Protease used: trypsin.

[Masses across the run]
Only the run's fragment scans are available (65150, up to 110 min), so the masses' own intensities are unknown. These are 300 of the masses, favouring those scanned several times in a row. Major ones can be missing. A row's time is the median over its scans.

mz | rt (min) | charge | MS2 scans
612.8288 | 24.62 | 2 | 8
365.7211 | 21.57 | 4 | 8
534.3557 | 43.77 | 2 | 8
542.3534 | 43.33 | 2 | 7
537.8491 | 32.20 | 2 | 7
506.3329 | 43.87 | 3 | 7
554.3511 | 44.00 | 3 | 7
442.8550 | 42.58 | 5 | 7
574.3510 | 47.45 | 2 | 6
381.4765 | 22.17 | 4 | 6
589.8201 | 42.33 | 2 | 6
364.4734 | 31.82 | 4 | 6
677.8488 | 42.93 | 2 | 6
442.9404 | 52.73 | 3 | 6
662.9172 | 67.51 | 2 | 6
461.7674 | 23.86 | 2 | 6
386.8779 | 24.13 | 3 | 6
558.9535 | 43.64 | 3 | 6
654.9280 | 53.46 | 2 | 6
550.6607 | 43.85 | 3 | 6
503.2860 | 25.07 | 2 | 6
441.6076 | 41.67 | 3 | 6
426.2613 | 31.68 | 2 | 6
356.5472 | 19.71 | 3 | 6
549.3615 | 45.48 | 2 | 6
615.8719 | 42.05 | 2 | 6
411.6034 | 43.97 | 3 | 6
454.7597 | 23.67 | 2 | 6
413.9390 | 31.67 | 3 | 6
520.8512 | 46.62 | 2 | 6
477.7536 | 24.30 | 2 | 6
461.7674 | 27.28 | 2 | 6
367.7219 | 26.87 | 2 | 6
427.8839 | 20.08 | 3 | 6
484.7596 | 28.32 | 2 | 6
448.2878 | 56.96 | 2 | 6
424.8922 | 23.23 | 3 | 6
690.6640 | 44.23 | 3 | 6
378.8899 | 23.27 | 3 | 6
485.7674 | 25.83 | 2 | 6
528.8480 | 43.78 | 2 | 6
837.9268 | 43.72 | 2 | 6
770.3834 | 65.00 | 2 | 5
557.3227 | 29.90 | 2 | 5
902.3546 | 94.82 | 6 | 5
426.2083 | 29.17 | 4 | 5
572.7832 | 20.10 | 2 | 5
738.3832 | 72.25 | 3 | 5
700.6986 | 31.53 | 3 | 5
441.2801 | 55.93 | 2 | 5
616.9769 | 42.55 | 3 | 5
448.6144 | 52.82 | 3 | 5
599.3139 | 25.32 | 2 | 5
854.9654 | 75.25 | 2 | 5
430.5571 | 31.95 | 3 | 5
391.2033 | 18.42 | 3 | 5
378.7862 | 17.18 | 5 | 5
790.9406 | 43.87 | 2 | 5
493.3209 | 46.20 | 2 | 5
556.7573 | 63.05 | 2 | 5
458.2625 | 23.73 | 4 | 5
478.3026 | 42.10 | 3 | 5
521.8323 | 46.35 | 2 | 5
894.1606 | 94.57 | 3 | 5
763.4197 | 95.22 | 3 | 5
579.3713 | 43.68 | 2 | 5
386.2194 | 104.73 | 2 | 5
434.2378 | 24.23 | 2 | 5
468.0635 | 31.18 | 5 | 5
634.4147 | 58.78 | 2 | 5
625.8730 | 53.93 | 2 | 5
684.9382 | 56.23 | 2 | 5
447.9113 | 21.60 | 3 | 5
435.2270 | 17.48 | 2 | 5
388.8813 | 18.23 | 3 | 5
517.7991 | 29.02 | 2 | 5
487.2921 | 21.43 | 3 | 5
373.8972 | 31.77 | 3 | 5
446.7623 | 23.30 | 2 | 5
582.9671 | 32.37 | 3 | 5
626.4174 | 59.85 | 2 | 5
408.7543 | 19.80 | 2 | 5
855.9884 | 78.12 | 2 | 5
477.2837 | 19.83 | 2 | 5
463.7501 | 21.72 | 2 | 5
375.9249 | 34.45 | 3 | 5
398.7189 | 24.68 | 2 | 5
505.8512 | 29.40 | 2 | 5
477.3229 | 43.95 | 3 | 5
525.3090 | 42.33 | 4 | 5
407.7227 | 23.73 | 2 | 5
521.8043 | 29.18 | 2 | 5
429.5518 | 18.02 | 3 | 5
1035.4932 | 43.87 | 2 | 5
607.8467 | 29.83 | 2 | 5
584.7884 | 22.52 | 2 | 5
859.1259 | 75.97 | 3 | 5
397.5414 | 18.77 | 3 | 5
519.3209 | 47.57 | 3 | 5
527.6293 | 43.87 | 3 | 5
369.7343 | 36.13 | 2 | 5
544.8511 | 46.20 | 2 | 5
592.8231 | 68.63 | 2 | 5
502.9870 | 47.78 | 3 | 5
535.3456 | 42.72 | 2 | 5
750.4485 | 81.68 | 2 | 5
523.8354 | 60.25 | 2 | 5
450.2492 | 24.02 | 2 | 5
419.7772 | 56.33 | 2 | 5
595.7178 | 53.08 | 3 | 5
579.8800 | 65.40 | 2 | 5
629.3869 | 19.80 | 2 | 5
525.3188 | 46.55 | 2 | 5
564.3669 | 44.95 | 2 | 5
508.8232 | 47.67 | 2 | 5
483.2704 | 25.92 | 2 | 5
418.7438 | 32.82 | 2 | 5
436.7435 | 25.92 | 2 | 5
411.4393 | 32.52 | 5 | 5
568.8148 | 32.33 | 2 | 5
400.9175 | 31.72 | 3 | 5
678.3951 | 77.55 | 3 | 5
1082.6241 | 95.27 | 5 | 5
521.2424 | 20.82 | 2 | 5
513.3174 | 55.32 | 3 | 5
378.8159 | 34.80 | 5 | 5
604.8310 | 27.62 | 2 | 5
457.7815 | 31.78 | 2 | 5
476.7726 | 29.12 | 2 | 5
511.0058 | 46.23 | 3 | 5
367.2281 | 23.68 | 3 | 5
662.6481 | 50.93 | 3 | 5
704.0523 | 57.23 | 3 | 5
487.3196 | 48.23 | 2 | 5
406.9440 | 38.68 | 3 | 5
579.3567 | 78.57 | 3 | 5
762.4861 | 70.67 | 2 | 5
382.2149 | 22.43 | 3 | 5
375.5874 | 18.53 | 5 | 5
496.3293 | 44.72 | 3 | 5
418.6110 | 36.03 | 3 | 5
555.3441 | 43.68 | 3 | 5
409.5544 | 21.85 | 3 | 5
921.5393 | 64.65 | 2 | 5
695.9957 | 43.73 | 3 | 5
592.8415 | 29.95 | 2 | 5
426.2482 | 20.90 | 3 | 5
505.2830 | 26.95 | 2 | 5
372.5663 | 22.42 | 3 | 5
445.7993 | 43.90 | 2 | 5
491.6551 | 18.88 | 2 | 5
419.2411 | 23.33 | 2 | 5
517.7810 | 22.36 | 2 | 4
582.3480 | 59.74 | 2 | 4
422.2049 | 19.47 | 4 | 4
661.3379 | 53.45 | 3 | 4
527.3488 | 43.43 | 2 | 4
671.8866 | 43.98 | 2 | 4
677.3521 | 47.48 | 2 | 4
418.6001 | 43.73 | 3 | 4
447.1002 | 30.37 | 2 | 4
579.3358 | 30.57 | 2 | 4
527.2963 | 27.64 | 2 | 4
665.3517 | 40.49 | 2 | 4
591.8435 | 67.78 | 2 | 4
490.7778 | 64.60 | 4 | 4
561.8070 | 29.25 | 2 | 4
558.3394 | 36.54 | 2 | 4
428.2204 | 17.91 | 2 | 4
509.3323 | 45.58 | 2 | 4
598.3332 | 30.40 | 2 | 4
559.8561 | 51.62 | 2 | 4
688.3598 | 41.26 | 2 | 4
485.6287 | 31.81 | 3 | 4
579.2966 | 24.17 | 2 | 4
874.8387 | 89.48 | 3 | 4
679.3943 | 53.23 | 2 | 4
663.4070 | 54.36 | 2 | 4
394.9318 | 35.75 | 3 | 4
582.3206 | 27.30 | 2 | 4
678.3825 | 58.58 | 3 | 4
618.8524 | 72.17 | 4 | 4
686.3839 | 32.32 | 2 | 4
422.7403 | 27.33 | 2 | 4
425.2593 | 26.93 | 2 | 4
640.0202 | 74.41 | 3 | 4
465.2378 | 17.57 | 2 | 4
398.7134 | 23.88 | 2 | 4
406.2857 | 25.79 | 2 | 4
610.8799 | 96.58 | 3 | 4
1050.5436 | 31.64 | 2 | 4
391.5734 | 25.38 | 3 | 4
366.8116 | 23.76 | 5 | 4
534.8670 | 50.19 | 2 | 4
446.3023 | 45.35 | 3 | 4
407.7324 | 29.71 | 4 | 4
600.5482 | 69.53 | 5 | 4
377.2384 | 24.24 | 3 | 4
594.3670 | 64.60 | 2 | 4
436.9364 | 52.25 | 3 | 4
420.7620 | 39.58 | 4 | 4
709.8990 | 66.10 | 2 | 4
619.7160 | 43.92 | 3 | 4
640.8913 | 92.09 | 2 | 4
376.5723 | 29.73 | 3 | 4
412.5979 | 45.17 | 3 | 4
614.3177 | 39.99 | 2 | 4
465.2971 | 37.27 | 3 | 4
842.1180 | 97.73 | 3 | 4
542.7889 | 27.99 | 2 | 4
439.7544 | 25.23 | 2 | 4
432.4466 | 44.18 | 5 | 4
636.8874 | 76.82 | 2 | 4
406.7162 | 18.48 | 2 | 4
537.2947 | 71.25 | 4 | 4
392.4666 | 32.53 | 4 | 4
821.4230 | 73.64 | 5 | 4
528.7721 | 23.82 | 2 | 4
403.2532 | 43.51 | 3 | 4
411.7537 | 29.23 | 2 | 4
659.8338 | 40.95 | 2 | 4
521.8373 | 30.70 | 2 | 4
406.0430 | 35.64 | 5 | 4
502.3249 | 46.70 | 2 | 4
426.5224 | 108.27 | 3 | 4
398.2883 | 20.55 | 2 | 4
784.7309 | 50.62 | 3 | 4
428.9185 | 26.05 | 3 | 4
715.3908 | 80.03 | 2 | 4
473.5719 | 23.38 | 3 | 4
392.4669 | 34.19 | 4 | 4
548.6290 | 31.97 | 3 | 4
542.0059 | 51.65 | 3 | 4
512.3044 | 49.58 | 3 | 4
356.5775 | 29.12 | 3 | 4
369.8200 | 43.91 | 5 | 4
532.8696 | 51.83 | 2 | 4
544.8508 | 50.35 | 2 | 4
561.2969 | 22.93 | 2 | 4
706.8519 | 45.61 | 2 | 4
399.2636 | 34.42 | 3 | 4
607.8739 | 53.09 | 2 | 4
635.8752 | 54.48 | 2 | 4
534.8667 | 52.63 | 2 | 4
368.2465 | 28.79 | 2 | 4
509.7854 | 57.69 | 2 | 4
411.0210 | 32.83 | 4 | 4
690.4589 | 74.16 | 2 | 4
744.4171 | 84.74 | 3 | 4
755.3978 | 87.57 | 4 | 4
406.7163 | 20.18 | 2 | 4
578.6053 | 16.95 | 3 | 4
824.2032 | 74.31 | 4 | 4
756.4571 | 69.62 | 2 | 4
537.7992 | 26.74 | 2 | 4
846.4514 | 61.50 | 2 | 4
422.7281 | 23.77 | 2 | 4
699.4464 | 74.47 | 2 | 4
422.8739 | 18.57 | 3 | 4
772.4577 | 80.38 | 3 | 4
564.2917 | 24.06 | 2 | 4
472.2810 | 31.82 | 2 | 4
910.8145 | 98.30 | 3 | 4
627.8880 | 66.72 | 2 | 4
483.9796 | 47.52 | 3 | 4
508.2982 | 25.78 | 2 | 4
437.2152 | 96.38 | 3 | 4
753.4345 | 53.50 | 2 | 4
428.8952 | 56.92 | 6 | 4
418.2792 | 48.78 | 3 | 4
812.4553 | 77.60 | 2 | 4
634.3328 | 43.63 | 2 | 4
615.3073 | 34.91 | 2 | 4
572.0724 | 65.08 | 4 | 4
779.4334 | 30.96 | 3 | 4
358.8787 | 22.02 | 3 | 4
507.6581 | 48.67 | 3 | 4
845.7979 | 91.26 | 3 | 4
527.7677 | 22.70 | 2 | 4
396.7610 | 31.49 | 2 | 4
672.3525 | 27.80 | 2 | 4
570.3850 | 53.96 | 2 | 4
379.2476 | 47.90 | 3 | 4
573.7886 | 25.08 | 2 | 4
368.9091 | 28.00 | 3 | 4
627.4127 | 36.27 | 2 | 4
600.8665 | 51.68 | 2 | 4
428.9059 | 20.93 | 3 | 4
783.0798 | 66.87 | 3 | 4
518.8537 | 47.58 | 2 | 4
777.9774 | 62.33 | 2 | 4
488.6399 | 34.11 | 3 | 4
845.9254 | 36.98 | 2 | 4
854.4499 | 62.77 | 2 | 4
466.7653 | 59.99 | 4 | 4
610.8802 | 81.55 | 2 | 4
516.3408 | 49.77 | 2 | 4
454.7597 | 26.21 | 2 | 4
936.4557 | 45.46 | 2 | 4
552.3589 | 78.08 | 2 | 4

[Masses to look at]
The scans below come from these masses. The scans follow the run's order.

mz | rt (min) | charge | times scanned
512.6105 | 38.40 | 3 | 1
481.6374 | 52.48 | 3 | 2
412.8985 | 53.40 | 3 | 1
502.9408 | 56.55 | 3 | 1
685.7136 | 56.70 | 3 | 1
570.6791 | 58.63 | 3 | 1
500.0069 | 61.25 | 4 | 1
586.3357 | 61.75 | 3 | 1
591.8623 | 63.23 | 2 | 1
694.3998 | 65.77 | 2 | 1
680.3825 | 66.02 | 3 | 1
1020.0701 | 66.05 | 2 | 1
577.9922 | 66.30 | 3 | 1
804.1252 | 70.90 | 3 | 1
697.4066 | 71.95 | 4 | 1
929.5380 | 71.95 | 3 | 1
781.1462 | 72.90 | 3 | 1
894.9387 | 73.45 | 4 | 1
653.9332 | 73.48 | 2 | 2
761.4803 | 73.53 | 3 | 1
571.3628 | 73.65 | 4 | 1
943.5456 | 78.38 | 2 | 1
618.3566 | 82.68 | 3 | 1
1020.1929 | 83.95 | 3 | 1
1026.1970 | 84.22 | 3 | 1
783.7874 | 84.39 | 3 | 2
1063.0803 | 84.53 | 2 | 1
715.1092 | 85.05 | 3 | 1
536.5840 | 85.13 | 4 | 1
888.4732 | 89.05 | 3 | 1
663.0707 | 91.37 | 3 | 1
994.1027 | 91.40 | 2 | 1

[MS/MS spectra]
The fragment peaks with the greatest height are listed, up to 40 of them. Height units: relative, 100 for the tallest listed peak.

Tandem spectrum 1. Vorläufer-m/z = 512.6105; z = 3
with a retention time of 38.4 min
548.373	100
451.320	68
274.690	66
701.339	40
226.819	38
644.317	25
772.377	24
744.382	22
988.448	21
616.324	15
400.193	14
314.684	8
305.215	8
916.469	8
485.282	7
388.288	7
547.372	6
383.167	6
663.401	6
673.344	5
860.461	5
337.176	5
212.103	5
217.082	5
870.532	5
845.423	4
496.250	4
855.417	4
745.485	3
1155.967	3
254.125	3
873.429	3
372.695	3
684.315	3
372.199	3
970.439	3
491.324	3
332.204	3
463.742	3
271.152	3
Identified fragments: 451.32 y(1)+ +K[+304.2071]; 548.37 y(2)+ +P; 274.69 y(2)++; 663.40 y(3)+ +D; 332.20 y(3)++; 271.15 b(2)+ +NR; 400.19 b(3)+ +E; 644.32 b(5)+ +IM; 701.34 b(6)+ +G; 772.38 b(7)+ +A; 873.43 b(8)+ +T; 988.45 b(9)+ +D; 254.13 b(2)-NH3+; 383.17 b(3)-NH3+; 496.25 b(4)-NH3+; 684.32 b(6)-NH3+; 855.42 b(8)-H2O+; 970.44 b(9)-H2O+; 372.20 a(3)+; 616.32 a(5)+; 673.34 a(6)+; 744.38 a(7)+; 845.42 a(8)+; 217.08 internal-TD; 305.22 whole tag
Best candidate: NREIMGATDPK[+304.2071] (99%)

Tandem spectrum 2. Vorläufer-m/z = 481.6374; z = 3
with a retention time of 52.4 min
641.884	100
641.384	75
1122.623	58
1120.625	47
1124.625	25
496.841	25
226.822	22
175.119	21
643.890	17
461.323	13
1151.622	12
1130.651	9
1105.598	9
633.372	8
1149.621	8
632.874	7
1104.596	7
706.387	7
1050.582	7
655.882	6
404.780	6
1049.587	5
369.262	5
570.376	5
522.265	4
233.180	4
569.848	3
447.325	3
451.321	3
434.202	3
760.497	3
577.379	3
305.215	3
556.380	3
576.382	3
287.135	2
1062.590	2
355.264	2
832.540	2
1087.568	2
Identified fragments: 175.12 y(1)+ +R; 522.27 y(4)+ +AFE; 706.39 y(6)+ +AL; 369.26 b(1)++ +[+304.2071]-K[+304.2071]; 404.78 b(2)++ +A; 461.32 b(3)++ +L; 496.84 b(4)++ +A; 570.38 b(5)++ +F; 287.14 y(2)-NH3+; 434.20 y(3)-NH3+; 305.22 whole tag
Best candidate: [+304.2071]-K[+304.2071]ALAFER (99%)

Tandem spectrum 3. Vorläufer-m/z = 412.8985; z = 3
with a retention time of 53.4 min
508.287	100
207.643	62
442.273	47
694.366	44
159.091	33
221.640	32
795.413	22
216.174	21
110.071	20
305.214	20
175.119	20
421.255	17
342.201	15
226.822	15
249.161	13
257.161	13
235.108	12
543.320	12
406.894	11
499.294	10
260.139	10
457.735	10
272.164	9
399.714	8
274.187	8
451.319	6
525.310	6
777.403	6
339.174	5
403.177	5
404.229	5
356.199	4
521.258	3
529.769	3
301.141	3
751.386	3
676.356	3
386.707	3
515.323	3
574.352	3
Identified fragments: 175.12 y(1)+ +R; 274.19 y(2)+ +V; 421.26 y(3)+ +F; 508.29 y(4)+ +S; 694.37 y(5)+ +W; 795.41 y(6)+ +T; 442.27 b(1)+ +[+304.2071]-H; 221.64 b(1)++; 543.32 b(2)+ +T; 272.16 b(2)++; 257.16 y(2)-NH3+; 404.23 y(3)-NH3+; 676.36 y(5)-H2O+; 339.17 y(5)-NH3++; 777.40 y(6)-H2O+; 525.31 b(2)-H2O+; 356.20 b(3)-H2O++; 399.71 b(4)-H2O++; 515.32 a(2)+; 406.89 precursor-H2O+++; 235.11 internal-SF; 110.07 imm H; 159.09 imm W; 305.21 whole tag
Best candidate: [+304.2071]-HTWSFVR (99%)

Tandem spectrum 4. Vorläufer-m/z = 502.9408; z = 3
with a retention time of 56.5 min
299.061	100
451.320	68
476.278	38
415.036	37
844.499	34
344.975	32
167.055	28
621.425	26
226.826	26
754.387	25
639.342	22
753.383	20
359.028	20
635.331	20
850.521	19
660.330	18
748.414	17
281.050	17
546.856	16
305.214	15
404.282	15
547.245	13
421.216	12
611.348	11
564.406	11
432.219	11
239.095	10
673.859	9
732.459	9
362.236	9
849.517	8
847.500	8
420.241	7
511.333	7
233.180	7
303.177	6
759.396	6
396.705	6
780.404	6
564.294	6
Identified fragments: 303.18 y(3)+ +AGR; 432.22 y(4)+ +E; 547.25 y(5)+ +D; 660.33 y(6)+ +I; 759.40 y(7)+ +V; 420.24 b(1)+ +[+304.2071]-N[+0.9840]; 564.29 b(3)+ +GS; 635.33 b(4)+ +A; 748.41 b(5)+ +L; 305.21 whole tag
Best candidate: [+304.2071]-N[+0.9840]GSALVIDEAGR (90%)

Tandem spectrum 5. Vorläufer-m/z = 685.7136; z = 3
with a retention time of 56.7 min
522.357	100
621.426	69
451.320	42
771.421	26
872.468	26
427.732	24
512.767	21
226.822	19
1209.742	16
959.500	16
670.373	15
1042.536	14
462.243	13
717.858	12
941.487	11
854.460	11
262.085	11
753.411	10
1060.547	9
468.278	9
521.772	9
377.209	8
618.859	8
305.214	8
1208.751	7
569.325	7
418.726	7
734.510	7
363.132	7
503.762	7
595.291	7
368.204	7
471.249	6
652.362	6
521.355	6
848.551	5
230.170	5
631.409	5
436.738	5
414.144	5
Identified fragments: 451.32 y(1)+ +K[+304.2071]; 522.36 y(2)+ +A; 621.43 y(3)+ +V; 734.51 y(4)+ +L; 848.55 y(5)+ +N; 468.28 b(1)+ +[+304.2071]-Y; 569.33 b(2)+ +T; 670.37 b(3)+ +T; 771.42 b(4)+ +T; 872.47 b(5)+ +T; 959.50 b(6)+ +S; 1060.55 b(7)+ +T; 652.36 b(3)-H2O+; 753.41 b(4)-H2O+; 854.46 b(5)-H2O+; 941.49 b(6)-H2O+; 1042.54 b(7)-H2O+; 262.09 internal-M[+15.9949]N; 363.13 internal-TM[+15.9949]N; 305.21 whole tag
Best candidate: [+304.2071]-YTTTTSTM[+15.9949]NLVAK[+304.2071] (99%)

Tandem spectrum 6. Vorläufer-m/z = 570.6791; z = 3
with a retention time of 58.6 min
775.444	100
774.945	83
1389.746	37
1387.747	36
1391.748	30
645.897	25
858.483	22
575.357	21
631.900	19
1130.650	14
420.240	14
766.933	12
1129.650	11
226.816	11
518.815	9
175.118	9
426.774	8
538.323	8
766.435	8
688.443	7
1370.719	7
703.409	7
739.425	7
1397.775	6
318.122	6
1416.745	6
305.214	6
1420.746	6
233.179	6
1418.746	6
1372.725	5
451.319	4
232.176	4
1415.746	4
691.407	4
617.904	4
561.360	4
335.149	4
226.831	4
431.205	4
Identified fragments: 175.12 y(1)+ +R; 335.15 y(2)+ +C[+57.0215]; 858.48 y(7)+; 645.90 y(8)++ +K[+304.2071]; 420.24 b(1)+ +[+304.2071]-D; 426.77 b(2)++ +K[+304.2071]; 518.82 b(4)++ +PS; 575.36 b(5)++ +L; 631.90 b(6)++ +I; 688.44 b(7)++ +I; 318.12 y(2)-NH3+; 431.21 y(3)-NH3+; 305.21 whole tag
Best candidate: [+304.2071]-DK[+304.2071]PSLIIC[+57.0215]R (99%)

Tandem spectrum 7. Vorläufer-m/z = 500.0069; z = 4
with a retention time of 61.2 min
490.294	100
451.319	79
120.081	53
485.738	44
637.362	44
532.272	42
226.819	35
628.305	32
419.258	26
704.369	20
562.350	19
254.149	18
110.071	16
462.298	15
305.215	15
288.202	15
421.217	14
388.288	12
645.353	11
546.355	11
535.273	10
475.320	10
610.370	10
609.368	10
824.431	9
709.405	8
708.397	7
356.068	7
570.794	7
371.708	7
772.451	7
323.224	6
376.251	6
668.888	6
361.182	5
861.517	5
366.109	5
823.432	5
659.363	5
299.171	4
Identified fragments: 288.20 y(2)+ +IR; 532.27 y(4)+ +DE; 645.35 y(5)+ +L; 371.71 y(6)++ +P; 704.37 b(3)+ +[+304.2071]-DFH; 421.22 b(4)++ +H; 485.74 b(5)++ +E; 535.27 b(6)++ +V; 570.79 b(7)++ +A; 628.31 b(8)++ +D; 110.07 imm H; 120.08 imm F; 305.22 whole tag
Best candidate: [+304.2071]-DFHHEVADPLDEIR (99%)

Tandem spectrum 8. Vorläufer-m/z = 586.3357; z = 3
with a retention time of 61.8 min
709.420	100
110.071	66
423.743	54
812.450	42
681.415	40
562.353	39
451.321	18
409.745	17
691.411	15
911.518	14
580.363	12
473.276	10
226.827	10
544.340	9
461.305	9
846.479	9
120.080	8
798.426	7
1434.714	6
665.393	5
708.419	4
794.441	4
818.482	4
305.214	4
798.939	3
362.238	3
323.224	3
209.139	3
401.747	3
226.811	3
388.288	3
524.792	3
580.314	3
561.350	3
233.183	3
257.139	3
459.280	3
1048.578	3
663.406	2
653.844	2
Identified fragments: 451.32 y(1)+ +K[+304.2071]; 580.36 y(2)+ +E; 681.42 y(3)+ +T; 812.45 y(4)+ +M; 911.52 y(5)+ +V; 1048.58 y(6)+ +H; 524.79 y(6)++; 362.24 b(1)+ +[+304.2071]-G; 461.31 b(2)+ +V; 562.35 b(3)+ +T; 709.42 b(4)+ +F; 846.48 b(5)+ +H; 423.74 b(5)++; 473.28 b(6)++ +V; 653.84 b(9)++ +MTE; 663.41 y(3)-H2O+; 794.44 y(4)-H2O+; 544.34 b(3)-H2O+; 691.41 b(4)-H2O+; 580.31 b(8)-H2O++; 818.48 a(5)+; 110.07 imm H; 120.08 imm F; 305.21 whole tag
Best candidate: [+304.2071]-GVTFHVMTEK[+304.2071] (99%)

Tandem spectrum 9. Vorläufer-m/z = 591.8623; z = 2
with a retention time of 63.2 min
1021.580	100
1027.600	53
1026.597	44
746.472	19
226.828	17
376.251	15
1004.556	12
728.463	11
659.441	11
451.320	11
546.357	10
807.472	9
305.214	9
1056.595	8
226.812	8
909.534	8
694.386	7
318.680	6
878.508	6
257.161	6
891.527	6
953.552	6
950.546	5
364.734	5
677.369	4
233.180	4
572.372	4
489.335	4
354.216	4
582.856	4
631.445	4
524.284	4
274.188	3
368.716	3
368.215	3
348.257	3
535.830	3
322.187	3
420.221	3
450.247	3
Identified fragments: 274.19 y(2)+ +VR; 524.28 y(4)+ +SY; 694.39 y(6)+ +GL; 807.47 y(7)+ +L; 376.25 b(1)+ +[+304.2071]-A; 489.34 b(2)+ +L; 546.36 b(3)+ +G; 659.44 b(4)+ +L; 746.47 b(5)+ +S; 909.53 b(6)+ +Y; 257.16 y(2)-NH3+; 420.22 y(3)-NH3+; 728.46 b(5)-H2O+; 891.53 b(6)-H2O+; 348.26 a(1)+; 631.45 a(4)+; 582.86 precursor-H2O++; 305.21 whole tag
Best candidate: [+304.2071]-ALGLSYVR (99%)

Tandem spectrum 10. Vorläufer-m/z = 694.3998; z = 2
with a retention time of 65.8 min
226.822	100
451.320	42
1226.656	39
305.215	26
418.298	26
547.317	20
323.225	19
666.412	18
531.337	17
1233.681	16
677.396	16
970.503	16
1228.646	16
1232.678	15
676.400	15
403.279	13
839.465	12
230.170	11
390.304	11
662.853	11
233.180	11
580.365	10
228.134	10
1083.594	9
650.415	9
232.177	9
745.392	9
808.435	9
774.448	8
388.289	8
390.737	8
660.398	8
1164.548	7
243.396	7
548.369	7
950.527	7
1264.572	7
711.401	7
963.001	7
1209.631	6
Identified fragments: 451.32 y(1)+ +K[+304.2071]; 580.37 y(2)+ +E; 711.40 y(3)+ +M; 839.47 y(5)+ +GA; 970.50 y(6)+ +M; 418.30 b(1)+ +[+304.2071]-L; 677.40 b(4)+ +MGA; 808.44 b(5)+ +M; 390.30 a(1)+; 305.22 whole tag
Best candidate: [+304.2071]-LMGAMEK[+304.2071] (98%)

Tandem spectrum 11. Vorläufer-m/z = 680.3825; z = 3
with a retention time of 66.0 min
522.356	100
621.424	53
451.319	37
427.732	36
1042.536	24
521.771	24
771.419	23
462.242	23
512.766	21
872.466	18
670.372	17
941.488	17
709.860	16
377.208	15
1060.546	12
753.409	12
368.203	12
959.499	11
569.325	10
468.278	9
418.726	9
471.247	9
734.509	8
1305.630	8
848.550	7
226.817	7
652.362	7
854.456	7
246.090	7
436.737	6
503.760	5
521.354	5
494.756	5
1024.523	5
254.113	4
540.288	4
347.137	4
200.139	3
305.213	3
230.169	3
Against scan 5, the neutral mass is about 15.99 Da lighter. Recurring here: scan 5's b(5)+, b(6)+, b(7)+, y(1)+, y(2)+, y(3)+, y(4)+ and y(5)+.
Identified fragments: 451.32 y(1)+ +K[+304.2071]; 522.36 y(2)+ +A; 621.42 y(3)+ +V; 734.51 y(4)+ +L; 848.55 y(5)+ +N; 468.28 b(1)+ +[+304.2071]-Y; 569.33 b(2)+ +T; 670.37 b(3)+ +T; 771.42 b(4)+ +T; 872.47 b(5)+ +T; 959.50 b(6)+ +S; 1060.55 b(7)+ +T; 1305.63 b(9)+ +MN; 652.36 b(3)-H2O+; 753.41 b(4)-H2O+; 854.46 b(5)-H2O+; 941.49 b(6)-H2O+; 1042.54 b(7)-H2O+; 246.09 internal-MN; 347.14 internal-TMN; 305.21 whole tag
Best candidate: [+304.2071]-YTTTTSTMNLVAK[+304.2071] (99%)

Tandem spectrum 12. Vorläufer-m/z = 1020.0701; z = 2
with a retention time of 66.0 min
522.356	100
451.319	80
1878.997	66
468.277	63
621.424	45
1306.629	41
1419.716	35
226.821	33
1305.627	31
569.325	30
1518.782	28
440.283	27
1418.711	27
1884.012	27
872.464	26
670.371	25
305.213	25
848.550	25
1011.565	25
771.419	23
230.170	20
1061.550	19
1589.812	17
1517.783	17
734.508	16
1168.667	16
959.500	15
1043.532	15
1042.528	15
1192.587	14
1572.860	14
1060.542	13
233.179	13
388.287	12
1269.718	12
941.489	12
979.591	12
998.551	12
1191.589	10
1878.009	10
Same neutral mass as scan 11, in a different charge state and at about the same time. The peaks in common include scan 11's b(6)+, b(7)+, b(9)+, y(1)+, y(2)+, y(3)+, y(4)+ and y(5)+.
Identified fragments: 451.32 y(1)+ +K[+304.2071]; 522.36 y(2)+ +A; 621.42 y(3)+ +V; 734.51 y(4)+ +L; 848.55 y(5)+ +N; 979.59 y(6)+ +M; 468.28 b(1)+ +[+304.2071]-Y; 569.33 b(2)+ +T; 670.37 b(3)+ +T; 771.42 b(4)+ +T; 872.46 b(5)+ +T; 959.50 b(6)+ +S; 1060.54 b(7)+ +T; 1191.59 b(8)+ +M; 1305.63 b(9)+ +N; 1418.71 b(10)+ +L; 1517.78 b(11)+ +V; 941.49 b(6)-H2O+; 1042.53 b(7)-H2O+; 440.28 a(1)+; 305.21 whole tag; 1043.53 b(7)-H2O+ isotope; 1192.59 b(8)+ isotope; 1306.63 b(9)+ isotope; 1419.72 b(10)+ isotope; 1518.78 b(11)+ isotope
Best candidate: [+304.2071]-YTTTTSTMNLVAK[+304.2071] (99%)

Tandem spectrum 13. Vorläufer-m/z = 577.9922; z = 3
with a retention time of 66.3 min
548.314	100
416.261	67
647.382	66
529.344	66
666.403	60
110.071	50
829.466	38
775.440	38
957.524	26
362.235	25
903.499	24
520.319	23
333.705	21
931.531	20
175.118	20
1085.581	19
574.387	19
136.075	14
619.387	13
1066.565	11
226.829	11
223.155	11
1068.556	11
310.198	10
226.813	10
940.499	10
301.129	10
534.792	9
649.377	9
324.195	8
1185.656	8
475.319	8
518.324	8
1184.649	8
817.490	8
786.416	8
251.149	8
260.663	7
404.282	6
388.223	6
Identified fragments: 175.12 y(1)+ +R; 416.26 y(4)+ +GAL; 529.34 y(5)+ +I; 666.40 y(6)+ +H; 333.71 y(6)++; 829.47 y(7)+ +Y; 957.52 y(8)+ +Q; 1085.58 y(9)+ +Q; 1184.65 y(10)+ +V; 362.24 b(1)+ +[+304.2071]-G; 548.31 b(2)+ +W; 647.38 b(3)+ +V; 775.44 b(4)+ +Q; 903.50 b(5)+ +Q; 1066.57 b(6)+ +Y; 649.38 y(6)-NH3+; 940.50 y(8)-NH3+; 1068.56 y(9)-NH3+; 520.32 a(2)+; 619.39 a(3)+; 223.16 internal-HI-CO; 251.15 internal-HI; 301.13 internal-YH; 110.07 imm H; 136.08 imm Y; 1185.66 y(10)+ isotope
Best candidate: [+304.2071]-GWVQQYHIGALR (99%)

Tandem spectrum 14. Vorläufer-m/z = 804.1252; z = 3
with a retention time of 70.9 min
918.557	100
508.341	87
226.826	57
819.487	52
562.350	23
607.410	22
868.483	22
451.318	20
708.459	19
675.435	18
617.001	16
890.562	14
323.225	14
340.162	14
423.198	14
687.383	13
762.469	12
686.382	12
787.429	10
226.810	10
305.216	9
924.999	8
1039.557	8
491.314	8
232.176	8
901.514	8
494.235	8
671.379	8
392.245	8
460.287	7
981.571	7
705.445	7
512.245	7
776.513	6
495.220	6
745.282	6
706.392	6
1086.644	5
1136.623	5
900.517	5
Identified fragments: 451.32 y(1)+ +K[+304.2071]; 508.34 y(2)+ +G; 607.41 y(3)+ +V; 708.46 y(4)+ +T; 868.48 y(5)+ +C[+57.0215]; 981.57 y(6)+ +L; 392.25 b(1)+ +[+304.2071]-S; 491.31 b(2)+ +V; 562.35 b(3)+ +A; 675.44 b(4)+ +L; 762.47 b(5)+ +S; 819.49 b(6)+ +G; 918.56 b(7)+ +V; 1086.64 b(9)+ +PA; 1136.62 y(8)-NH3+; 787.43 y(13)-H2O++; 890.56 a(7)+; 340.16 internal-PAGN; 512.25 internal-PAGNTA; 305.22 whole tag
Best candidate: [+304.2071]-SVALSGVPAGNTALC[+57.0215]TVGK[+304.2071] (99%)

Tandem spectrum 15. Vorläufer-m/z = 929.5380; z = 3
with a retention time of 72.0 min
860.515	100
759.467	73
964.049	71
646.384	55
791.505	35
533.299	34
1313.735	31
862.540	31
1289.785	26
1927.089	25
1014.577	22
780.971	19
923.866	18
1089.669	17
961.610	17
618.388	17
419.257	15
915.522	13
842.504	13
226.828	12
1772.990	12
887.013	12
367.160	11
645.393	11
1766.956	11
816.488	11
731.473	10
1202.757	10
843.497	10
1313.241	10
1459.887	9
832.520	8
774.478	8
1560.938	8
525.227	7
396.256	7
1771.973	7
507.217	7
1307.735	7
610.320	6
Identified fragments: 791.51 y(4)+; 396.26 y(4)++; 862.54 y(5)+ +A; 961.61 y(6)+ +V; 1089.67 y(7)+ +Q; 1202.76 y(8)+ +L; 1289.79 y(9)+ +S; 645.39 y(9)++; 1459.89 y(11)+ +GI; 1560.94 y(12)+ +T; 780.97 y(12)++; 887.01 y(14)++ +PD; 915.52 y(15)++ +G; 1927.09 y(16)+ +P; 964.05 y(16)++; 419.26 b(1)+ +[+304.2071]-N; 533.30 b(2)+ +N; 646.38 b(3)+ +L; 759.47 b(4)+ +L; 860.52 b(5)+ +T; 774.48 y(4)-NH3+; 842.50 b(5)-H2O+; 618.39 a(3)+; 731.47 a(4)+; 832.52 a(5)+; 923.87 precursor-NH3+++; 367.16 internal-PGPD; 525.23 internal-PGPDTG
Best candidate: [+304.2071]-NNLLTPGPDTGISLQVAPSK[+304.2071]R (99%)

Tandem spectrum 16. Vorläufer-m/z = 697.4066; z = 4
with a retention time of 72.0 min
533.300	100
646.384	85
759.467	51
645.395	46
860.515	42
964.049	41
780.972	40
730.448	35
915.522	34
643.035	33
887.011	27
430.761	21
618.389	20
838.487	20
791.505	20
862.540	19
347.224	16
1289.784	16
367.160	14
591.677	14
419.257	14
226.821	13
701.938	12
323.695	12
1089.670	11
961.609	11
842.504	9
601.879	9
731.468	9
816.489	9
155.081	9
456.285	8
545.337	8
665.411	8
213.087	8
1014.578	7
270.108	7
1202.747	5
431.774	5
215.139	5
The same neutral mass as scan 15, in a different charge state and at about the same time. Shared peaks include scan 15's y(7)+, y(8)+, y(9)+, y(9)++, y(12)++, y(14)++, y(15)++ and y(16)++.
Identified fragments: 791.51 y(4)+; 862.54 y(5)+ +A; 431.77 y(5)++; 961.61 y(6)+ +V; 1089.67 y(7)+ +Q; 545.34 y(7)++; 1202.75 y(8)+ +L; 601.88 y(8)++; 1289.78 y(9)+ +S; 645.40 y(9)++; 701.94 y(10)++ +I; 730.45 y(11)++ +G; 780.97 y(12)++ +T; 838.49 y(13)++ +D; 887.01 y(14)++ +P; 591.68 y(14)+++; 915.52 y(15)++ +G; 964.05 y(16)++ +P; 643.04 y(16)+++; 419.26 b(1)+ +[+304.2071]-N; 533.30 b(2)+ +N; 646.38 b(3)+ +L; 759.47 b(4)+ +L; 860.52 b(5)+ +T; 842.50 b(5)-H2O+; 618.39 a(3)+; 731.47 a(4)+; 155.08 internal-PG; 213.09 internal-PD; 215.14 internal-LT; 270.11 internal-GPD; 367.16 internal-PGPD
Best candidate: [+304.2071]-NNLLTPGPDTGISLQVAPSK[+304.2071]R (99%)

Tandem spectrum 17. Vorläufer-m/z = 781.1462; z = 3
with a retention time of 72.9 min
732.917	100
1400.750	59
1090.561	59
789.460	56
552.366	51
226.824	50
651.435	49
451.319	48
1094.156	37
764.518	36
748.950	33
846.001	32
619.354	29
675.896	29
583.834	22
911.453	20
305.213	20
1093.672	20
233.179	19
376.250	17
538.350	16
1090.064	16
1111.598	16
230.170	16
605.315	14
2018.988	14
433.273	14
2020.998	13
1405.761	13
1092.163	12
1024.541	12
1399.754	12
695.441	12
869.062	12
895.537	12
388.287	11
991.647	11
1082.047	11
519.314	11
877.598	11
Identified fragments: 451.32 y(1)+ +K[+304.2071]; 552.37 y(2)+ +T; 651.44 y(3)+ +V; 764.52 y(4)+ +L; 877.60 y(5)+ +I; 991.65 y(6)+ +N; 869.06 y(10)++; 605.32 b(3)+ +[+304.2071]-GQD; 519.31 b(4)++ +K[+304.2071]; 583.83 b(5)++ +E; 619.35 b(6)++ +A; 675.90 b(7)++ +L; 732.92 b(8)++ +N; 789.46 b(9)++ +I; 846.00 b(10)++ +L; 895.54 b(11)++ +V; 305.21 whole tag
Best candidate: [+304.2071]-GQDK[+304.2071]EALNILVTK[+304.2071] (99%)

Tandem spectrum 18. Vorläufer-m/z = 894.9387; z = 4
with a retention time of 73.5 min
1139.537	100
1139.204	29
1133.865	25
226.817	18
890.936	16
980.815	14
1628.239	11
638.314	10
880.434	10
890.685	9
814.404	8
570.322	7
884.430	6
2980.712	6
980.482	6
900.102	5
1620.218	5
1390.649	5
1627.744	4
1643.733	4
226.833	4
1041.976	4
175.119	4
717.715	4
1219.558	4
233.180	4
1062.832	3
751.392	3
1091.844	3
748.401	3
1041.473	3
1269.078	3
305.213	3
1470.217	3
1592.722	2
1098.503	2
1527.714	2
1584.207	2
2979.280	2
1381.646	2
Identified fragments: 175.12 y(1)+ +R; 570.32 y(7)++; 748.40 y(10)++ +LNE; 717.72 y(15)+++; 1470.22 y(21)++; 980.48 y(21)+++; 638.31 b(3)+ +[+304.2071]-SMD; 751.39 b(4)+ +L; 880.43 b(5)+ +E; 1041.47 b(14)++; 1219.56 b(17)++ +LNE; 890.69 precursor-NH3++++; 305.21 whole tag; 890.94 precursor-NH3++++ isotope; 980.82 y(21)+++ isotope; 1041.98 b(14)++ isotope
Best candidate: [+304.2071]-SMDLEQEC[+57.0215]EQLREELNETNSETK[+304.2071]R (90%)

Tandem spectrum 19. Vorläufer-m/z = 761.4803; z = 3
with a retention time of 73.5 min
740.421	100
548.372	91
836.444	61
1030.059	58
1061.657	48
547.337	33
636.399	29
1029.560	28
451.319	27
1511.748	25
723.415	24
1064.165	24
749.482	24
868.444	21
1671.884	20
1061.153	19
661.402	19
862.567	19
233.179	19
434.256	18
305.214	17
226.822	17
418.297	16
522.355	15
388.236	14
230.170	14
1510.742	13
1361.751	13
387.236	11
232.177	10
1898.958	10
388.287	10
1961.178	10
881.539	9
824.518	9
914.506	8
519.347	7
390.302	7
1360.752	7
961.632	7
Identified fragments: 451.32 y(1)+ +K[+304.2071]; 522.36 y(2)+ +A; 636.40 y(3)+ +N; 749.48 y(4)+ +I; 862.57 y(5)+ +I; 961.63 y(6)+ +V; 418.30 b(1)+ +[+304.2071]-I; 547.34 b(2)+ +E; 661.40 b(6)++; 390.30 a(1)+; 519.35 a(2)+; 305.21 whole tag
Best candidate: [+304.2071]-IELDNK[+304.2071]VIINAK[+304.2071] (99%)

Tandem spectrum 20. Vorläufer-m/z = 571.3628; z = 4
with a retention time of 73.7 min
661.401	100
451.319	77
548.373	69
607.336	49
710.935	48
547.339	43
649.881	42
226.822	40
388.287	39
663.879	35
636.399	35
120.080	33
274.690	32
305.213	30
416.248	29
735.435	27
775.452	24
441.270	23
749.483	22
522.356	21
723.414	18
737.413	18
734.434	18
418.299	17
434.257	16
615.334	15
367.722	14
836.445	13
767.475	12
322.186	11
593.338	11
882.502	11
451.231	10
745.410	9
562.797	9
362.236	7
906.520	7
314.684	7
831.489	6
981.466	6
The same neutral mass as scan 19, at another charge and at about the same time. The peaks in common include that scan's b(1)+, b(2)+, b(6)++, y(1)+, y(2)+, y(3)+ and y(4)+.
Identified fragments: 451.32 y(1)+ +K[+304.2071]; 522.36 y(2)+ +A; 636.40 y(3)+ +N; 749.48 y(4)+ +I; 418.30 b(1)+ +[+304.2071]-I; 547.34 b(2)+ +E; 775.45 b(4)+ +LD; 661.40 b(6)++ +NK[+304.2071]; 710.94 b(7)++ +V; 767.48 b(8)++ +I; 305.21 whole tag
Best candidate: [+304.2071]-IELDNK[+304.2071]VIINAK[+304.2071] (99%)

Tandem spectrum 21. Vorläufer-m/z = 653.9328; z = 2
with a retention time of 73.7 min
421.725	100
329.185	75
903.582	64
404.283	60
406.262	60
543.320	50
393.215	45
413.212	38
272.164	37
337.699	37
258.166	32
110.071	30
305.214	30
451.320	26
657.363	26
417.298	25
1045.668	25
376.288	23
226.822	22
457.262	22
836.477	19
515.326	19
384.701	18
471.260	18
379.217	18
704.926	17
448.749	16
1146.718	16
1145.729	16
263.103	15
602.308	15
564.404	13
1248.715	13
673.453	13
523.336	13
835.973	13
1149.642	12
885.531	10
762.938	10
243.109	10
Identified fragments: nothing assigned
Best candidate: no confident match

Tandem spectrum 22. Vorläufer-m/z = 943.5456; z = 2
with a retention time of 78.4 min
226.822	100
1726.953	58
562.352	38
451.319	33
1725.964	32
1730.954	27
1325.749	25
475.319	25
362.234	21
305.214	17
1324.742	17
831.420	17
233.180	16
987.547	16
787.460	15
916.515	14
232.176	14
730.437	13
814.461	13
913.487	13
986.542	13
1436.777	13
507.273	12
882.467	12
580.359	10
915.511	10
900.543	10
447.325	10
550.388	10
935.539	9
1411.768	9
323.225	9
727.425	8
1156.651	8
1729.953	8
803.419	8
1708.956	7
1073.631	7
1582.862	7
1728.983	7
Identified fragments: 451.32 y(1)+ +K[+304.2071]; 580.36 y(2)+ +E; 727.43 y(3)+ +F; 814.46 y(4)+ +S; 915.51 y(5)+ +T; 986.54 y(6)+ +A; 1156.65 y(8)+ +GL; 1324.74 y(10)+ +PA; 1411.77 y(11)+ +S; 362.23 b(1)+ +[+304.2071]-G; 475.32 b(2)+ +I; 562.35 b(3)+ +S; 730.44 b(5)+ +PA; 787.46 b(6)+ +G; 900.54 b(7)+ +L; 447.33 a(2)+; 305.21 whole tag; 987.55 y(6)+ isotope; 1325.75 y(10)+ isotope
Best candidate: [+304.2071]-GISPAGLATSFEK[+304.2071] (99%)

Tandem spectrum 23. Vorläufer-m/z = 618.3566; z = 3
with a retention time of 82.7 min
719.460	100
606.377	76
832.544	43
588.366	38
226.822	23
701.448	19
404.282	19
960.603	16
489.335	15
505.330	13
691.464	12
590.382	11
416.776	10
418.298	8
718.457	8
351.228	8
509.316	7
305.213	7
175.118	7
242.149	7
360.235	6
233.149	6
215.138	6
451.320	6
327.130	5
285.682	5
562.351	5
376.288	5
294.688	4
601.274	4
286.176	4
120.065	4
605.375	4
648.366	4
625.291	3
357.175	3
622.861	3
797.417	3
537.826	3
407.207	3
Identified fragments: 120.07 y(1)+ +T; 233.15 y(2)+ +L; 404.28 b(1)+ +[+304.2071]-V; 505.33 b(2)+ +T; 606.38 b(3)+ +T; 719.46 b(4)+ +I; 832.54 b(5)+ +I; 960.60 b(6)+ +Q; 215.14 y(2)-H2O+; 286.18 y(3)-H2O+; 588.37 b(3)-H2O+; 701.45 b(4)-H2O+; 376.29 a(1)+; 691.46 a(4)+; 242.15 internal-IQ; 305.21 whole tag
Best candidate: [+304.2071]-VTTIIQGGTSSVTALT (99%)

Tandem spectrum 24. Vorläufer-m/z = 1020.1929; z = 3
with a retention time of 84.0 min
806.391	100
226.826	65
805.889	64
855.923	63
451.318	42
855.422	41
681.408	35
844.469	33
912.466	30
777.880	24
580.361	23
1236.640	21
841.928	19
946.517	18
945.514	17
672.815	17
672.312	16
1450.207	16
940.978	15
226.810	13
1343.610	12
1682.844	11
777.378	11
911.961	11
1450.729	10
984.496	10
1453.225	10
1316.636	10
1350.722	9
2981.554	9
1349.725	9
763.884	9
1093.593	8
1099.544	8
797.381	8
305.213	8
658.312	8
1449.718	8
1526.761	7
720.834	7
Identified fragments: 451.32 y(1)+ +K[+304.2071]; 580.36 y(2)+ +E; 681.41 y(3)+ +T; 844.47 y(4)+ +Y; 945.51 y(5)+ +T; 1236.64 y(8)+ +GSF; 1349.73 y(9)+ +I; 1343.61 b(8)+; 672.31 b(8)++; 720.83 b(9)++ +P; 777.38 b(10)++ +L; 805.89 b(11)++ +G; 855.42 b(12)++ +V; 911.96 b(13)++ +I; 797.38 b(11)-NH3++; 1099.54 b(17)-NH3++; 305.21 whole tag; 672.82 b(8)++ isotope; 806.39 b(11)++ isotope; 855.92 b(12)++ isotope; 946.52 y(5)+ isotope; 1350.72 y(9)+ isotope
Best candidate: [+304.2071]-YRYEED[-18.0106]NSPLGVIGSFTYTEK[+304.2071] (35%); alternatively [+304.2071]-YRYEEDNS[-18.0106]PLGVIGSFTYTEK[+304.2071] (25%); alternatively [+304.2071]-YRYEE[-18.0106]DNSPLGVIGSFTYTEK[+304.2071] (15%); alternatively [+304.2071]-YRYE[-18.0106]EDNSPLGVIGSFTYTEK[+304.2071] (15%)
Same sequence; the site is what is uncertain.

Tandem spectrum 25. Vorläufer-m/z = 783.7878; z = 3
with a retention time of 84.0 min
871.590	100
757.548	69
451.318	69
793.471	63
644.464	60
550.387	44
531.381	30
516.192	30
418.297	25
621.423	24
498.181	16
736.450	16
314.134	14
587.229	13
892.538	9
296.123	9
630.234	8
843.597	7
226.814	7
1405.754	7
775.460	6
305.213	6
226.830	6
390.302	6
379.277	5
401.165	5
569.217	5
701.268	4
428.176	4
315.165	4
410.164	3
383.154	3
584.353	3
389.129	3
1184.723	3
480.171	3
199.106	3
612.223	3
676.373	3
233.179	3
Identified fragments: 451.32 y(1)+ +K[+304.2071]; 550.39 y(2)+ +V; 621.42 y(3)+ +A; 736.45 y(4)+ +N[+0.9840]; 793.47 y(5)+ +G; 892.54 y(6)+ +V; 418.30 b(1)+ +[+304.2071]-I; 531.38 b(2)+ +L; 644.46 b(3)+ +L; 757.55 b(4)+ +I; 871.59 b(5)+ +N; 1184.72 b(8)+ +PTD; 390.30 a(1)+; 843.60 a(5)+; 199.11 internal-PT; 296.12 internal-PTD-H2O; 314.13 internal-PTD; 389.13 internal-DSDA; 401.17 internal-PTDS; 428.18 internal-NPTD; 516.19 internal-PTDSD; 587.23 internal-PTDSDA; 305.21 whole tag
Best candidate: [+304.2071]-ILLINPTDSDAVGN[+0.9840]AVK[+304.2071] (99%)

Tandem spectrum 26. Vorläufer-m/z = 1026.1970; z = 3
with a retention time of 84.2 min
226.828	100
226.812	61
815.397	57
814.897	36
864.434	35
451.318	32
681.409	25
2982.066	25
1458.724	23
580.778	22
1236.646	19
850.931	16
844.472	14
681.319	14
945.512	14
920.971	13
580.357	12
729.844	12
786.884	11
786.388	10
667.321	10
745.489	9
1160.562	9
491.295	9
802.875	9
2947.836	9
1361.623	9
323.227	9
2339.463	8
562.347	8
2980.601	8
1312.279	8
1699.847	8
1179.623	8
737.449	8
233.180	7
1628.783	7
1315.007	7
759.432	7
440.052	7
Identified fragments: 451.32 y(1)+ +K[+304.2071]; 580.36 y(2)+ +E; 681.41 y(3)+ +T; 844.47 y(4)+ +Y; 945.51 y(5)+ +T; 1179.62 y(7)+ +SF; 1236.65 y(8)+ +G; 1160.56 b(6)+; 580.78 b(6)++; 1361.62 b(8)+ +NS; 681.32 b(8)++; 729.84 b(9)++ +P; 786.39 b(10)++ +L; 1628.78 b(11)+ +G; 814.90 b(11)++; 864.43 b(12)++ +V; 920.97 b(13)++ +I; 562.35 y(2)-H2O+; 786.88 b(10)++ isotope; 815.40 b(11)++ isotope
Best candidate: [+304.2071]-YRYEEDNSPLGVIGSFTYTEK[+304.2071] (99%)

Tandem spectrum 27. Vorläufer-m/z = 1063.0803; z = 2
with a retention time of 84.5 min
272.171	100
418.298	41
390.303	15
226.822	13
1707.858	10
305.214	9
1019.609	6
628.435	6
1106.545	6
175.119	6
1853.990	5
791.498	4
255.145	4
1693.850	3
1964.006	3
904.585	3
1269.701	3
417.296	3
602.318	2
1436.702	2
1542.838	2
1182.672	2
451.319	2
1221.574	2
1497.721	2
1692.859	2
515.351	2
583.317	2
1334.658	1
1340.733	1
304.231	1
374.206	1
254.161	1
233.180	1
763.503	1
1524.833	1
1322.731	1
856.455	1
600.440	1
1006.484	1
Identified fragments: 175.12 y(1)+ +R; 272.17 y(2)+ +P; 583.32 y(5)+ +PVD; 856.46 y(8)+ +ATT; 1106.55 y(10)+ +YS; 1221.57 y(11)+ +D; 1334.66 y(12)+ +L; 1497.72 y(13)+ +Y; 1707.86 y(15)+ +PI; 418.30 b(1)+ +[+304.2071]-L; 515.35 b(2)+ +P; 628.44 b(3)+ +I; 791.50 b(4)+ +Y; 904.59 b(5)+ +L; 1019.61 b(6)+ +D; 1182.67 b(7)+ +Y; 1269.70 b(8)+ +S; 1340.73 b(9)+ +A; 1542.84 b(11)+ +TT; 1853.99 b(14)+ +PVD; 254.16 y(2)-H2O+; 255.15 y(2)-NH3+; 1322.73 b(9)-H2O+; 1524.83 b(11)-H2O+; 390.30 a(1)+; 600.44 a(3)+; 763.50 a(4)+; 374.21 internal-PIY; 602.32 internal-PIYLD; 305.21 whole tag
Best candidate: [+304.2071]-LPIYLDYSATTPVDPR (99%)

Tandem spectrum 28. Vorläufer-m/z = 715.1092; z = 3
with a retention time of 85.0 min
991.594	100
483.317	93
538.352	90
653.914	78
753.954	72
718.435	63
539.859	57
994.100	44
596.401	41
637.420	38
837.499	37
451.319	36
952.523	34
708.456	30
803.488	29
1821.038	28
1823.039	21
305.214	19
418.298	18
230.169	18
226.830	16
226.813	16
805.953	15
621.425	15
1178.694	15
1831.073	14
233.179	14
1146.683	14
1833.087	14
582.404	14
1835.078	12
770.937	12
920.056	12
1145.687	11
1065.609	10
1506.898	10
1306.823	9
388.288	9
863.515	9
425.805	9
Identified fragments: 451.32 y(1)+ +K[+304.2071]; 538.35 y(2)+ +S; 637.42 y(3)+ +V; 708.46 y(4)+ +A; 837.50 y(5)+ +E; 952.52 y(6)+ +D; 1065.61 y(7)+ +I; 1178.69 y(8)+ +L; 863.52 y(10)++ +K[+304.2071]D; 418.30 b(1)+ +[+304.2071]-L; 425.81 b(2)++ +K[+304.2071]; 483.32 b(3)++ +D; 539.86 b(4)++ +L; 596.40 b(5)++ +I; 1306.82 b(6)+ +D; 653.91 b(6)++; 718.44 b(7)++ +E; 1506.90 b(8)+ +A; 753.95 b(8)++; 803.49 b(9)++ +V; 305.21 whole tag
Best candidate: [+304.2071]-LK[+304.2071]DLIDEAVSK[+304.2071] (99%)

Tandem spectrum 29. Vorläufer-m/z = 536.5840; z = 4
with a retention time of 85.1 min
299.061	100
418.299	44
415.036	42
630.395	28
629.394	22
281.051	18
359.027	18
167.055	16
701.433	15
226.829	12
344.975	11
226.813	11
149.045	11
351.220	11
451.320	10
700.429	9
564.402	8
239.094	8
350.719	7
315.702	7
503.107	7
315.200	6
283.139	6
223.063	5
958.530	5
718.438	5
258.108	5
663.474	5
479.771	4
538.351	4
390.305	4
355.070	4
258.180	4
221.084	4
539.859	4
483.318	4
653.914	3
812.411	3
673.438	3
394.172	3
The same neutral mass as scan 28, in a different charge state and at about the same time. The peaks in common include that scan's b(1)+, b(3)++, b(4)++, b(6)++, b(7)++, y(1)+ and y(2)+.
Identified fragments: 451.32 y(1)+ +K[+304.2071]; 538.35 y(2)+ +S; 418.30 b(1)+ +[+304.2071]-L; 483.32 b(3)++ +K[+304.2071]D; 539.86 b(4)++ +L; 653.91 b(6)++ +ID; 718.44 b(7)++ +E; 390.31 a(1)+
Best candidate: [+304.2071]-LK[+304.2071]DLIDEAVSK[+304.2071] (99%)

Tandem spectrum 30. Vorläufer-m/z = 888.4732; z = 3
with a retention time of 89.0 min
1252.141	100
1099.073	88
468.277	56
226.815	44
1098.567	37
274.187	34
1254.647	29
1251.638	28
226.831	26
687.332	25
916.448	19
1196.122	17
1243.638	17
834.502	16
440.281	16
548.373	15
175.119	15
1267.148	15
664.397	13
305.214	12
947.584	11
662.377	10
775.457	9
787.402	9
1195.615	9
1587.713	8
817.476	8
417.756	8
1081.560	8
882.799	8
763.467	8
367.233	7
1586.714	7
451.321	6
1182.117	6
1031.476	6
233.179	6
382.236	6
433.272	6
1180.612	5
Identified fragments: 175.12 y(1)+ +R; 274.19 y(2)+ +V; 787.40 y(7)+; 916.45 y(8)+ +E; 1031.48 y(9)+ +D; 687.33 y(11)++ +WR; 1098.57 y(19)++; 468.28 b(1)+ +[+304.2071]-Y; 664.40 b(3)+ +PV; 763.47 b(4)+ +V; 834.50 b(5)+ +A; 947.58 b(6)+ +L; 1081.56 b(16)++; 1195.62 b(18)++ +VE; 1586.71 y(13)-NH3+; 440.28 a(1)+; 882.80 precursor-NH3+++; 367.23 internal-PVVA; 305.21 whole tag; 1099.07 y(19)++ isotope; 1196.12 b(18)++ isotope; 1587.71 y(13)-NH3+ isotope
Best candidate: [+304.2071]-YPVVALITEWRDENGNVEVR (99%)

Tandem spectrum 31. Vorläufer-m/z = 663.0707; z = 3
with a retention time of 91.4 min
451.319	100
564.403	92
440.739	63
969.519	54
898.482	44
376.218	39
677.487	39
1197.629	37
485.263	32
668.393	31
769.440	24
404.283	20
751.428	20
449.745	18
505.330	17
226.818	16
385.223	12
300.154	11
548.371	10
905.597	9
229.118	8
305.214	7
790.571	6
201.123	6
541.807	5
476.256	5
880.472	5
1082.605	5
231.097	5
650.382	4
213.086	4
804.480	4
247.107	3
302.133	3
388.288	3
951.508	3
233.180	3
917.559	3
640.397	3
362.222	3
Identified fragments: 451.32 y(1)+ +K[+304.2071]; 564.40 y(2)+ +L; 677.49 y(3)+ +L; 790.57 y(4)+ +I; 905.60 y(5)+ +D; 404.28 b(1)+ +[+304.2071]-V; 505.33 b(2)+ +T; 668.39 b(3)+ +Y; 769.44 b(4)+ +T; 898.48 b(5)+ +E; 969.52 b(6)+ +A; 1082.61 b(7)+ +I; 1197.63 b(8)+ +D; 650.38 b(3)-H2O+; 751.43 b(4)-H2O+; 880.47 b(5)-H2O+; 951.51 b(6)-H2O+; 640.40 a(3)+; 201.12 internal-ID-CO; 213.09 internal-TE-H2O; 229.12 internal-ID; 231.10 internal-TE; 300.15 internal-AID; 302.13 internal-TEA; 305.21 whole tag
Best candidate: [+304.2071]-VTYTEAIDILLK[+304.2071] (99%)

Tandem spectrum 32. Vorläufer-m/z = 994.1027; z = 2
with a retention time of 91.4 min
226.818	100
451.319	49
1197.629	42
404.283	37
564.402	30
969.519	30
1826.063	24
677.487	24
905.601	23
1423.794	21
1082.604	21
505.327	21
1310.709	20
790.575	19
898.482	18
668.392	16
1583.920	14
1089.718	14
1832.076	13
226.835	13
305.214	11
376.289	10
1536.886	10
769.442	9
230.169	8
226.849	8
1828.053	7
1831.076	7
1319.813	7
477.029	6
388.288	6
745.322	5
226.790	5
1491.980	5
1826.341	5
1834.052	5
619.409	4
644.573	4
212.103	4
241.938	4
The same neutral mass as scan 31, in a different charge state and at about the same time. Shared peaks include that scan's b(6)+, b(7)+, b(8)+, y(1)+, y(2)+, y(3)+, y(4)+ and y(5)+.
Identified fragments: 451.32 y(1)+ +K[+304.2071]; 564.40 y(2)+ +L; 677.49 y(3)+ +L; 790.58 y(4)+ +I; 905.60 y(5)+ +D; 1089.72 y(7)+ +AI; 1319.81 y(9)+ +TE; 1583.92 y(11)+ +TY; 404.28 b(1)+ +[+304.2071]-V; 505.33 b(2)+ +T; 668.39 b(3)+ +Y; 769.44 b(4)+ +T; 898.48 b(5)+ +E; 969.52 b(6)+ +A; 1082.60 b(7)+ +I; 1197.63 b(8)+ +D; 1310.71 b(9)+ +I; 1423.79 b(10)+ +L; 1536.89 b(11)+ +L; 376.29 a(1)+; 305.21 whole tag
Best candidate: [+304.2071]-VTYTEAIDILLK[+304.2071] (99%)

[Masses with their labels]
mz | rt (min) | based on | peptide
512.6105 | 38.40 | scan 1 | NREIMGATDPK[+304.2071]
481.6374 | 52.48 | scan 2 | [+304.2071]-K[+304.2071]ALAFER
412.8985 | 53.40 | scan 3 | [+304.2071]-HTWSFVR
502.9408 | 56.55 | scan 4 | [+304.2071]-N[+0.9840]GSALVIDEAGR
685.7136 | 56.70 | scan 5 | [+304.2071]-YTTTTSTM[+15.9949]NLVAK[+304.2071]
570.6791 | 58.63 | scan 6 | [+304.2071]-DK[+304.2071]PSLIIC[+57.0215]R
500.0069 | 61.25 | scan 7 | [+304.2071]-DFHHEVADPLDEIR
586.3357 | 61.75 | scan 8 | [+304.2071]-GVTFHVMTEK[+304.2071]
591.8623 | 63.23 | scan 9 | [+304.2071]-ALGLSYVR
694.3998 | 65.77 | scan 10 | [+304.2071]-LMGAMEK[+304.2071]
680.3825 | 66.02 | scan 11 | [+304.2071]-YTTTTSTMNLVAK[+304.2071]
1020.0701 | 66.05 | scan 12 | [+304.2071]-YTTTTSTMNLVAK[+304.2071]
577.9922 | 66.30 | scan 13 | [+304.2071]-GWVQQYHIGALR
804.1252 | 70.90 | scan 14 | [+304.2071]-SVALSGVPAGNTALC[+57.0215]TVGK[+304.2071]
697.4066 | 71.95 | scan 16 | [+304.2071]-NNLLTPGPDTGISLQVAPSK[+304.2071]R
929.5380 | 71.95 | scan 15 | [+304.2071]-NNLLTPGPDTGISLQVAPSK[+304.2071]R
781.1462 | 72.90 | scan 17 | [+304.2071]-GQDK[+304.2071]EALNILVTK[+304.2071]
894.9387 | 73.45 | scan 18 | [+304.2071]-SMDLEQEC[+57.0215]EQLREELNETNSETK[+304.2071]R
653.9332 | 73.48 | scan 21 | not assigned
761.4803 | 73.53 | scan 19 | [+304.2071]-IELDNK[+304.2071]VIINAK[+304.2071]
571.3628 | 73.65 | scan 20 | [+304.2071]-IELDNK[+304.2071]VIINAK[+304.2071]
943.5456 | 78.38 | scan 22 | [+304.2071]-GISPAGLATSFEK[+304.2071]
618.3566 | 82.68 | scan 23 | [+304.2071]-VTTIIQGGTSSVTALT
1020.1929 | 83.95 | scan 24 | [+304.2071]-YRYEED[-18.0106]NSPLGVIGSFTYTEK[+304.2071] (site uncertain)
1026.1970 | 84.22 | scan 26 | [+304.2071]-YRYEEDNSPLGVIGSFTYTEK[+304.2071]
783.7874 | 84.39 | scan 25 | [+304.2071]-ILLINPTDSDAVGN[+0.9840]AVK[+304.2071]
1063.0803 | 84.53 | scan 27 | [+304.2071]-LPIYLDYSATTPVDPR
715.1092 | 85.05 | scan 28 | [+304.2071]-LK[+304.2071]DLIDEAVSK[+304.2071]
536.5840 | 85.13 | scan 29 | [+304.2071]-LK[+304.2071]DLIDEAVSK[+304.2071]
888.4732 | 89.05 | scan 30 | [+304.2071]-YPVVALITEWRDENGNVEVR
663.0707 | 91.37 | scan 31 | [+304.2071]-VTYTEAIDILLK[+304.2071]
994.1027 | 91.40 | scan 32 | [+304.2071]-VTYTEAIDILLK[+304.2071]